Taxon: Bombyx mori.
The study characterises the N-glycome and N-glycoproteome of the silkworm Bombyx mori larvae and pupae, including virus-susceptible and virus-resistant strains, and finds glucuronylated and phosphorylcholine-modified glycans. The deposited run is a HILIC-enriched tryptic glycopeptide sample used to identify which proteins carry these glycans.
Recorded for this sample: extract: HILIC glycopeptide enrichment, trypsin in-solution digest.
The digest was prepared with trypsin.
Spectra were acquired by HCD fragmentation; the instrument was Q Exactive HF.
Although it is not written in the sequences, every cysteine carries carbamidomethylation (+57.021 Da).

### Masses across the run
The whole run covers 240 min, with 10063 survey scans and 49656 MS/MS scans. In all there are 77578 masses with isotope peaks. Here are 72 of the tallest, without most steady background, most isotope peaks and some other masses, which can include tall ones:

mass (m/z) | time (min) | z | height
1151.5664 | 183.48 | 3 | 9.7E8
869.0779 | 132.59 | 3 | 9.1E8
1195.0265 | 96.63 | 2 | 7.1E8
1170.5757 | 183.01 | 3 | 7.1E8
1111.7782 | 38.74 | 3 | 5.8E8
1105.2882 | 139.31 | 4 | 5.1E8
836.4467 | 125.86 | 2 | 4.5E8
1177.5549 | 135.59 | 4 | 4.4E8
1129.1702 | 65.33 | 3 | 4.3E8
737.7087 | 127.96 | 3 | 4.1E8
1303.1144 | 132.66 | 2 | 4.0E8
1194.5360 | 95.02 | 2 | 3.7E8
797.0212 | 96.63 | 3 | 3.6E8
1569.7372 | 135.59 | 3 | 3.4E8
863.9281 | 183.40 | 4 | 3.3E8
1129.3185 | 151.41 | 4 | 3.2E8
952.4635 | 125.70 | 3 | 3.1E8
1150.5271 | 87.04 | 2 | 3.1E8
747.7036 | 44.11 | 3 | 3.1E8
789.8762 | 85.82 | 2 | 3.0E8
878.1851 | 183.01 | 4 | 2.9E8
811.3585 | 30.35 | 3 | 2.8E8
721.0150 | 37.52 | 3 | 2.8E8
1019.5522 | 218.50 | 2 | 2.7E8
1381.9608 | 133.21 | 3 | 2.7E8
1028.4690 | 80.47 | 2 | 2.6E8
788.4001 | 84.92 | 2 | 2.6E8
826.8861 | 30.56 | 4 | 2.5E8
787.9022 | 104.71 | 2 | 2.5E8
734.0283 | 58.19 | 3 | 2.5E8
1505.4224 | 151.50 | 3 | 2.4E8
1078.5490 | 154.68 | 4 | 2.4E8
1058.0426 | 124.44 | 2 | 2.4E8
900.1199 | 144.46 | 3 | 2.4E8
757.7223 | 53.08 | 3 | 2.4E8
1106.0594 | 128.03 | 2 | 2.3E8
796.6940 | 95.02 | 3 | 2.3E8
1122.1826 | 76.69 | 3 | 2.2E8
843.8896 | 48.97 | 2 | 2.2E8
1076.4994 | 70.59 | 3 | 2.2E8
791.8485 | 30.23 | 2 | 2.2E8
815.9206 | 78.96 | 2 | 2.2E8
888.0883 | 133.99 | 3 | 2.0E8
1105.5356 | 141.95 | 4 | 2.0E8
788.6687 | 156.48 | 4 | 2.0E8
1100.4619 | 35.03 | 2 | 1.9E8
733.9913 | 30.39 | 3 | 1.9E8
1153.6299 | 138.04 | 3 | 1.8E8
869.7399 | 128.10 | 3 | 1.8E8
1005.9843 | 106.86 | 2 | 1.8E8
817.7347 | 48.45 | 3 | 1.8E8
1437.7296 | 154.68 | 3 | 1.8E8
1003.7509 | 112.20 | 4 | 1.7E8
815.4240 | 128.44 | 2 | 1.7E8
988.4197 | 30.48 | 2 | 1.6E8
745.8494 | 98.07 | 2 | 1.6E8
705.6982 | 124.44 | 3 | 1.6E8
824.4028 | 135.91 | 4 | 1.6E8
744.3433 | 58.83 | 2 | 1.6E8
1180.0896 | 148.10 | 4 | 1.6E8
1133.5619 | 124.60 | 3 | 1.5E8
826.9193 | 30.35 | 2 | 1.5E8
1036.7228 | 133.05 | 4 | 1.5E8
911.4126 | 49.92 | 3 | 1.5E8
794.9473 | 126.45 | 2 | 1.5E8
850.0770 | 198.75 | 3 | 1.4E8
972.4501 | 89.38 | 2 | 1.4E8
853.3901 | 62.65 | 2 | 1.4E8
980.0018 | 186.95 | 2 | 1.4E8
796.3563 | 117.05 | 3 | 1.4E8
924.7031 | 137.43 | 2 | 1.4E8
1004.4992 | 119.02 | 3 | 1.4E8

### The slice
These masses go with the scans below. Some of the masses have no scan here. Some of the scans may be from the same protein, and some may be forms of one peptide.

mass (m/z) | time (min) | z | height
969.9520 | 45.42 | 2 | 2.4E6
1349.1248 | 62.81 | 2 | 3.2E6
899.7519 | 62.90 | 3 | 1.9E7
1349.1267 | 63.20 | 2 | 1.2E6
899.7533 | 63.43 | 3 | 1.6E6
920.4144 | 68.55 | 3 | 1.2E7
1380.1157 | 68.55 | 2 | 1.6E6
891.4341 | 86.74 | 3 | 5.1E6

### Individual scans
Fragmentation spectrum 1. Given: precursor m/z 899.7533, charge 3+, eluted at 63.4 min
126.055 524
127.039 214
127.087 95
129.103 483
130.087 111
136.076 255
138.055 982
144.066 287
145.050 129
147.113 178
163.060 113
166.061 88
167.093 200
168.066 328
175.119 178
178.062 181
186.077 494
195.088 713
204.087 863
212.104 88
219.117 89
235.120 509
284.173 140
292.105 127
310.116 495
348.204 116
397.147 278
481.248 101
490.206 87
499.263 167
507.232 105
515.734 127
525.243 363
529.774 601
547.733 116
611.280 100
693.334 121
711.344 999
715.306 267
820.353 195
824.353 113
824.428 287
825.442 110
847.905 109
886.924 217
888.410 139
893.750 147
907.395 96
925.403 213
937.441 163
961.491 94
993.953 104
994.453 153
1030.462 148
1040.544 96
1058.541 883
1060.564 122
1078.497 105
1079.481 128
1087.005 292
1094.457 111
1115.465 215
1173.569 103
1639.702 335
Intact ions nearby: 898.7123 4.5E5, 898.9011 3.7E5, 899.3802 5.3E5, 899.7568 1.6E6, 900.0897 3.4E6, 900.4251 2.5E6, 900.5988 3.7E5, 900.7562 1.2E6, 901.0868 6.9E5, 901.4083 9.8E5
Best match: GHDSKPSDTPGPNAYDPHLPDNTHK
Assignment confidence: confident
Protein: Uncharacterized protein (A0A8R2QXQ3)
Annotated peaks:
mz,ion
129.103,y1-H2O
130.087,y1-NH3
136.076,immonium Y
147.113,y1
167.093,a2
195.088,b2
212.104,internal PN
235.120,internal PH
284.173,y2
292.105,b3-H2O
310.116,b3
348.204,internal PHL
397.147,b4
481.248,y8²⁺
499.263,y4
507.232,b5-H2O
525.243,b5
529.774,y9²⁺
693.334,y6-H2O
711.344,y6
820.353,b16²⁺
824.353,b8
824.428,y7
886.924,y16²⁺
893.750,p-H2O³⁺
907.395,b9-H2O
925.403,b9
937.441,y17²⁺
961.491,y8
993.953,b19²⁺
994.453,b19²⁺ iso1
1058.541,y9
1078.497,y20-NH3²⁺
1079.481,b11
1087.005,y20²⁺
1173.569,y10
1639.702,b16

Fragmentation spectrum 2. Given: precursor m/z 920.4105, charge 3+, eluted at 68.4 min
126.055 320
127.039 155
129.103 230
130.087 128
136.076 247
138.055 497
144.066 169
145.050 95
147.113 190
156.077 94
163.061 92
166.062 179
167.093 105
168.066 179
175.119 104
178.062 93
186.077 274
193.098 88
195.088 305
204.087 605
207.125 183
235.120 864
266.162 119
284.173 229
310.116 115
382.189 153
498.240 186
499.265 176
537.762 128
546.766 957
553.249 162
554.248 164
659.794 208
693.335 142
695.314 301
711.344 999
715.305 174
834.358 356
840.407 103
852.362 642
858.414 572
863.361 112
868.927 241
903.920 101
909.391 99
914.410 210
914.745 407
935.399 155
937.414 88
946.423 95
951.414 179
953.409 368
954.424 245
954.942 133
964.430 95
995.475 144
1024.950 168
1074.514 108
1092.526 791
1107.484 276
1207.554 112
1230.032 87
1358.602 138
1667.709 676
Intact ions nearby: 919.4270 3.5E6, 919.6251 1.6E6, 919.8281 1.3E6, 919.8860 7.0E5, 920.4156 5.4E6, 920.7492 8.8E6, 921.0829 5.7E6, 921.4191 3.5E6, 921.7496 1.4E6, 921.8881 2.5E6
Best match: GHDSRPSDTPGPNAYDPHFPDNTHK
Assignment confidence: confident
Protein: Uncharacterized protein (A0A8R2QXQ3)
Annotated peaks:
mz,ion
129.103,y1-H2O
130.087,y1-NH3
136.076,immonium Y
147.113,y1
167.093,a2
195.088,b2
207.125,internal PH-CO
235.120,internal PH
266.162,y2-H2O
284.173,y2
310.116,b3
382.189,internal PHF
498.240,y8²⁺
499.265,y4
537.762,y9-H2O²⁺
546.766,y9²⁺
553.249,b5
554.248,b11²⁺
659.794,b13²⁺
693.335,y6-H2O
695.314,b14²⁺
711.344,y6
834.358,b16²⁺
840.407,y7-H2O
852.362,b8
858.414,y7
903.920,y16²⁺
914.410,p-H2O³⁺
914.745,p-NH3³⁺
935.399,b9-H2O
951.414,b18²⁺
953.409,b9
995.475,y8
1024.950,b19²⁺
1074.514,y9-H2O
1092.526,y9
1107.484,b11
1207.554,y10
1230.032,b23-NH3²⁺
1667.709,b16

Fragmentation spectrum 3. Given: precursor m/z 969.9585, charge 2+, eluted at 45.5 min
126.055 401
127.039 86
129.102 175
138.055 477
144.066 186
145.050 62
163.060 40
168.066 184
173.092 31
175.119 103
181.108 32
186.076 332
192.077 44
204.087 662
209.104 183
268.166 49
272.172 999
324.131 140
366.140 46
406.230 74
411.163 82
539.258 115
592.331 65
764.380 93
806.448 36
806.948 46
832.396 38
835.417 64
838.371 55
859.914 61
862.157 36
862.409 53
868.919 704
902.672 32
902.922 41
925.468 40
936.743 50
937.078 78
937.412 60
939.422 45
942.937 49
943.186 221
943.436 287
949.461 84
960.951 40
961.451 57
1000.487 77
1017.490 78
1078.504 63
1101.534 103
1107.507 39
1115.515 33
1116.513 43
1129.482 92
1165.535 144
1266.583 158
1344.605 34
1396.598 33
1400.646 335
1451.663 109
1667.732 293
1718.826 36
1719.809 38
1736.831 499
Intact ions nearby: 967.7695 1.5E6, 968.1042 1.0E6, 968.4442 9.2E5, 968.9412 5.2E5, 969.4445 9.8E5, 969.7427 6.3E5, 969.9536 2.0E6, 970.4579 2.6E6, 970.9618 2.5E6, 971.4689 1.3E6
Best match: AHDSKPSDTPAPNAYDPR
Assignment confidence: confident
Protein: Uncharacterized protein (A0A8R2QXQ3)
Annotated peaks:
mz,ion
175.119,y1
181.108,a2
209.104,b2
272.172,y2
324.131,b3
411.163,b4
539.258,b5
832.396,y7
838.371,b8
939.422,b9
960.951,p-H2O²⁺
961.451,p-H2O²⁺ iso1
1000.487,y9
1101.534,y10
1107.507,b11
1400.646,y13
1667.732,b16

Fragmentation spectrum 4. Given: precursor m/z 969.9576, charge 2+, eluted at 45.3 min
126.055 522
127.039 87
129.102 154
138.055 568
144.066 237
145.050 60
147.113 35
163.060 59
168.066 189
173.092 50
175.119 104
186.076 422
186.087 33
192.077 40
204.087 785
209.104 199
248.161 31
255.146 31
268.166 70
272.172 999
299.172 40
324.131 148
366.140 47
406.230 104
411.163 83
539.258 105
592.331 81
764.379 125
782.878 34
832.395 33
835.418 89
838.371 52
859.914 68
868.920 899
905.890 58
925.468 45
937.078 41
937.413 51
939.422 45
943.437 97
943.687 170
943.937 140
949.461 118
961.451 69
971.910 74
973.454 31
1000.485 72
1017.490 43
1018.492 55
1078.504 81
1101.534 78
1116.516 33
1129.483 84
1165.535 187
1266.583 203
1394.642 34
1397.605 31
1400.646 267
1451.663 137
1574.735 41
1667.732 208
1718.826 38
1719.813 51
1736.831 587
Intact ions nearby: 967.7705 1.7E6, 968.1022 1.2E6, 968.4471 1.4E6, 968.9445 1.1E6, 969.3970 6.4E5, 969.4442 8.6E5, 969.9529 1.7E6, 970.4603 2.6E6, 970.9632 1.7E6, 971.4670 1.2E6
The same precursor as scan 3 and at about the same time. The peaks in common include that scan's b9, b16, y1, y2, y7, y9, y10 and y13.
Best match: AHDSKPSDTPAPNAYDPR
Assignment confidence: confident
Protein: Uncharacterized protein (A0A8R2QXQ3)
Annotated peaks:
mz,ion
175.119,y1
209.104,b2
255.146,y2-NH3
272.172,y2
324.131,b3
411.163,b4
539.258,b5
832.395,y7
838.371,b8
939.422,b9
1000.485,y9
1101.534,y10
1400.646,y13
1667.732,b16

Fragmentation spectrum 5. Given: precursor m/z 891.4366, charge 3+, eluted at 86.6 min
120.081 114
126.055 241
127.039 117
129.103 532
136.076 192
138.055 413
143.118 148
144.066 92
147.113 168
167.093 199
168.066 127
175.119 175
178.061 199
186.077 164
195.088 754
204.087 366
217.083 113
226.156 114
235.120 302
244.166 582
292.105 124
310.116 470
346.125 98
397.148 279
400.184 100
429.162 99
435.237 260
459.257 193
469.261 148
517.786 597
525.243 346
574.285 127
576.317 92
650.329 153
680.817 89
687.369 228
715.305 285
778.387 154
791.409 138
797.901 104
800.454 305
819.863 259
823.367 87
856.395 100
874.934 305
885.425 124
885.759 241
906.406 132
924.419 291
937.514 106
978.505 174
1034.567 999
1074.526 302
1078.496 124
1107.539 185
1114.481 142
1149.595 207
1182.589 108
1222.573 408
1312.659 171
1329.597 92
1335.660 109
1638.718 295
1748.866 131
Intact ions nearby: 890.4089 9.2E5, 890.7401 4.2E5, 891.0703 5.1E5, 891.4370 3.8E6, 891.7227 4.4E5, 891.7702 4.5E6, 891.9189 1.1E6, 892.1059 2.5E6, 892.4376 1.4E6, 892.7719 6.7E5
Best match: GHDSKPSNTPGPNAYDPHLLDNTPK
Assignment confidence: confident
Protein: Uncharacterized protein (A0A8R2QXQ3)
Annotated peaks:
mz,ion
129.103,y1-H2O
136.076,immonium Y
147.113,y1
167.093,a2
195.088,b2
226.156,y2-H2O
235.120,internal PH
244.166,y2
292.105,b3-H2O
310.116,b3
397.148,b4
400.184,internal PSNT
459.257,y4
469.261,y8²⁺
517.786,y9²⁺
525.243,b5
574.285,y5
576.317,internal PHLLD
680.817,b14²⁺
687.369,y6
797.901,y14²⁺
800.454,y7
819.863,b16²⁺
823.367,b8
874.934,y16²⁺
885.425,p-H2O³⁺
885.759,p-NH3³⁺
906.406,b9-H2O
924.419,b9
937.514,y8
1034.567,y9
1074.526,y20²⁺
1078.496,b11
1149.595,y10
1312.659,y11
1638.718,b16
1748.866,y16
Probable second peptide in the scan: TDETIDESIQSQPYR, charge 2, m/z 891.41; its peaks: y1 175.119, b2 217.083, b3 346.125, y3 435.237, y5 650.329, y6 778.387, y8 978.505, y9 1107.539, y10 1222.573, y11 1335.660

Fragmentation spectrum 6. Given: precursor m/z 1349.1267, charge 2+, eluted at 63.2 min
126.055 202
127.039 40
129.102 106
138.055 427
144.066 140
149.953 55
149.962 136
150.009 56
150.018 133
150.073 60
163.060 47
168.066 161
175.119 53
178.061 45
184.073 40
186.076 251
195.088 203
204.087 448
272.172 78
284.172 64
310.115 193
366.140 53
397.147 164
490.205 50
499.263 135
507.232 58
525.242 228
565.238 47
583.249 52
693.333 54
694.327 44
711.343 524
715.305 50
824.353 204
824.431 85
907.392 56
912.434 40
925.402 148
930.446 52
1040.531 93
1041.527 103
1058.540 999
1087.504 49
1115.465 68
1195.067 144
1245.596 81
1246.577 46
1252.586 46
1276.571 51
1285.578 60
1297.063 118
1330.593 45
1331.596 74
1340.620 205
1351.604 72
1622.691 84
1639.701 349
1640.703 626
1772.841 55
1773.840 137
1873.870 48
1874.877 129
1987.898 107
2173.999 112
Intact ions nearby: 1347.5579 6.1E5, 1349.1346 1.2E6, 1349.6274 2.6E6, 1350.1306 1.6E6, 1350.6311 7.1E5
Same neutral mass as scan 1, in a different charge state and at about the same time. Recurring here: scan 1's b8, b9, b16, y2, y4, y6, y7 and y9.
Best match: GHDSKPSDTPGPNAYDPHLPDNTHK
Assignment confidence: fairly confident
Protein: Uncharacterized protein (A0A8R2QXQ3)
Annotated peaks:
mz,ion
129.102,y1-H2O
195.088,b2
284.172,y2
310.115,b3
397.147,b4
499.263,y4
507.232,b5-H2O
525.242,b5
565.238,internal PDNTH
693.333,y6-H2O
711.343,y6
824.353,b8
824.431,y7
907.392,b9-H2O
925.402,b9
1040.531,y9-H2O
1041.527,y9-H2O iso1
1058.540,y9
1639.701,b16
1640.703,b16 iso1
1772.841,y16
1873.870,y17

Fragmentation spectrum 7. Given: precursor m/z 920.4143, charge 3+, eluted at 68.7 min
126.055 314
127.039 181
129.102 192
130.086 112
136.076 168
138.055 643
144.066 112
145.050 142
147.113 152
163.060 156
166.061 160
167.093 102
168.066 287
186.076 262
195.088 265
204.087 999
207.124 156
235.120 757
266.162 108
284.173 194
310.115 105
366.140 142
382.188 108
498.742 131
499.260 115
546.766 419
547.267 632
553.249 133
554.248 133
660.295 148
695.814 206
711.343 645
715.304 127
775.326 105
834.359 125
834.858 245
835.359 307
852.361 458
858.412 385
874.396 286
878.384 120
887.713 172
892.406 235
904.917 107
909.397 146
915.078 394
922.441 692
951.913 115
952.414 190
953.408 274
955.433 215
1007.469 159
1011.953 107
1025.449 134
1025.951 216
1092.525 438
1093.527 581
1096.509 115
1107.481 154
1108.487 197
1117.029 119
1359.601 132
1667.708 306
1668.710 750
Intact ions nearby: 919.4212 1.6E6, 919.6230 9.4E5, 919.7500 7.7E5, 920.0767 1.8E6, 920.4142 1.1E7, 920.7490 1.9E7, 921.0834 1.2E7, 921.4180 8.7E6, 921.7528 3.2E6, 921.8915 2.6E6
The same precursor as scan 2 and at about the same time. The peaks in common include that scan's b16²⁺, y1, y2, y4, y6, y7, y9 and y9²⁺.
Best match: GHDSRPSDTPGPNAYDPHFPDNTHK
Assignment confidence: confident
Protein: Uncharacterized protein (A0A8R2QXQ3)
Annotated peaks:
mz,ion
129.102,y1-H2O
130.086,y1-NH3
136.076,immonium Y
147.113,y1
167.093,a2
195.088,b2
266.162,y2-H2O
284.173,y2
310.115,b3
382.188,internal PHF
499.260,y4
546.766,y9²⁺
553.249,b5
554.248,b11²⁺
711.343,y6
834.359,b16²⁺
834.858,b16²⁺ iso1
835.359,b16²⁺ iso2
852.361,b8
858.412,y7
953.408,b9
1011.953,y18²⁺
1092.525,y9
1093.527,y9 iso1
1107.481,b11
1108.487,b11 iso1
1667.708,b16

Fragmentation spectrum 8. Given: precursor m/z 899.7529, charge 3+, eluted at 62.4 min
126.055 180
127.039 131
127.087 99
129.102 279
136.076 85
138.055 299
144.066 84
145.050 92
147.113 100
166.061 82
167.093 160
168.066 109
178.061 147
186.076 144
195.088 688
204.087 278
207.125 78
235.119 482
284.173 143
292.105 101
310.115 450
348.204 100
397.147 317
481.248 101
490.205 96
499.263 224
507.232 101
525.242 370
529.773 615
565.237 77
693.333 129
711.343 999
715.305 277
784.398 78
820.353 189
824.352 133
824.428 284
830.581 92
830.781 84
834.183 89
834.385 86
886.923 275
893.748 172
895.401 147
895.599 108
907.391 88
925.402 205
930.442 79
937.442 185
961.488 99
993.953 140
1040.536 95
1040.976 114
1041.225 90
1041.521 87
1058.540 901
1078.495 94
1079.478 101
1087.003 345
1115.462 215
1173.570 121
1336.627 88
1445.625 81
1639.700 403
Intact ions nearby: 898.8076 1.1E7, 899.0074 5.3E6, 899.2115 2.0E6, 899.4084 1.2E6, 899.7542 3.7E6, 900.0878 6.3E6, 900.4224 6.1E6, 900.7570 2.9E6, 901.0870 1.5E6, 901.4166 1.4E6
Same precursor as scan 1. The peaks in common include scan 1's y8, y8²⁺, y9, y9²⁺, y10, y16²⁺, y17²⁺ and y20²⁺.
Best match: GHDSKPSDTPGPNAYDPHLPDNTHK
Assignment confidence: confident
Protein: Uncharacterized protein (A0A8R2QXQ3)
Annotated peaks:
mz,ion
129.102,y1-H2O
136.076,immonium Y
147.113,y1
167.093,a2
195.088,b2
207.125,internal PH-CO
235.119,internal PH
284.173,y2
292.105,b3-H2O
310.115,b3
348.204,internal PHL
397.147,b4
481.248,y8²⁺
499.263,y4
507.232,b5-H2O
525.242,b5
529.773,y9²⁺
565.237,internal PDNTH
693.333,y6-H2O
711.343,y6
820.353,b16²⁺
824.352,b8
824.428,y7
886.923,y16²⁺
893.748,p-H2O³⁺
907.391,b9-H2O
925.402,b9
937.442,y17²⁺
961.488,y8
993.953,b19²⁺
1040.536,y9-H2O
1041.521,y9-NH3
1058.540,y9
1078.495,y20-NH3²⁺
1079.478,b11
1087.003,y20²⁺
1173.570,y10
1336.627,y11
1639.700,b16

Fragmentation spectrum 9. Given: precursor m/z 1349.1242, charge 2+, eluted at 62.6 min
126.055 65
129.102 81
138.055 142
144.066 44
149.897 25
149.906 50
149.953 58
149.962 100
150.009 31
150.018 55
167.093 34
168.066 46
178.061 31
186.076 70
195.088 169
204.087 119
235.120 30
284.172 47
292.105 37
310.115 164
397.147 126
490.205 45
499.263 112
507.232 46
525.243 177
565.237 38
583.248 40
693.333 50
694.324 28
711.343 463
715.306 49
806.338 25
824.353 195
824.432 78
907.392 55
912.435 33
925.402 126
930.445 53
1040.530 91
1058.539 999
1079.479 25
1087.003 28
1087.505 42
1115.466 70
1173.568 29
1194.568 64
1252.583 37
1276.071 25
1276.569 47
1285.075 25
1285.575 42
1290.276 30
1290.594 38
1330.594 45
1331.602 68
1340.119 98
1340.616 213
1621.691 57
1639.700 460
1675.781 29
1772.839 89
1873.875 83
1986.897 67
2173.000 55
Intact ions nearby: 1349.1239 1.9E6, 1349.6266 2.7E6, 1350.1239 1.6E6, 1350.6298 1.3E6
Same neutral mass as scan 8, at another charge and at about the same time. The peaks in common include that scan's b16, y2, y4, y6, y7, y9, y10 and y20²⁺.
Best match: GHDSKPSDTPGPNAYDPHLPDNTHK
Assignment confidence: confident
Protein: Uncharacterized protein (A0A8R2QXQ3)
Annotated peaks:
mz,ion
129.102,y1-H2O
167.093,a2
195.088,b2
235.120,internal PH
284.172,y2
292.105,b3-H2O
310.115,b3
397.147,b4
499.263,y4
507.232,b5-H2O
525.243,b5
565.237,internal PDNTH
693.333,y6-H2O
711.343,y6
806.338,b8-H2O
824.353,b8
824.432,y7
907.392,b9-H2O
925.402,b9
1040.530,y9-H2O
1058.539,y9
1079.479,b11
1087.003,y20²⁺
1087.505,y20²⁺ iso1
1173.568,y10
1194.568,y22²⁺
1276.071,b24²⁺
1276.569,b24²⁺ iso1
1340.119,p-H2O²⁺
1340.616,p-NH3²⁺
1621.691,b16-H2O
1639.700,b16
1675.781,y15
1772.839,y16
1873.875,y17
1986.897,b19
2173.000,y20

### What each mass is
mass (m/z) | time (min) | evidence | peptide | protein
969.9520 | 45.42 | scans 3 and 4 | AHDSKPSDTPAPNAYDPR | Uncharacterized protein (A0A8R2QXQ3)
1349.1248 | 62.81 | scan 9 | GHDSKPSDTPGPNAYDPHLPDNTHK | Uncharacterized protein (A0A8R2QXQ3)
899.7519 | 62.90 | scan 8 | GHDSKPSDTPGPNAYDPHLPDNTHK | Uncharacterized protein (A0A8R2QXQ3)
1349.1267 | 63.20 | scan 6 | GHDSKPSDTPGPNAYDPHLPDNTHK | Uncharacterized protein (A0A8R2QXQ3)
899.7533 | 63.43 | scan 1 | GHDSKPSDTPGPNAYDPHLPDNTHK | Uncharacterized protein (A0A8R2QXQ3)
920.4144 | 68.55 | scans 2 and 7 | GHDSRPSDTPGPNAYDPHFPDNTHK | Uncharacterized protein (A0A8R2QXQ3)
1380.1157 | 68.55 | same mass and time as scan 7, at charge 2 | GHDSRPSDTPGPNAYDPHFPDNTHK | Uncharacterized protein (A0A8R2QXQ3)
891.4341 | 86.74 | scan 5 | GHDSKPSNTPGPNAYDPHLLDNTPK | Uncharacterized protein (A0A8R2QXQ3)

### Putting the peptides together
- Scans 1, 2, 3, 4, 5, 6, 7, 8 and 9: 4 peptides of Uncharacterized protein (A0A8R2QXQ3). These scans cover residues 568-585, 661-685, 692-716 and 723-747 of its 1507 residues.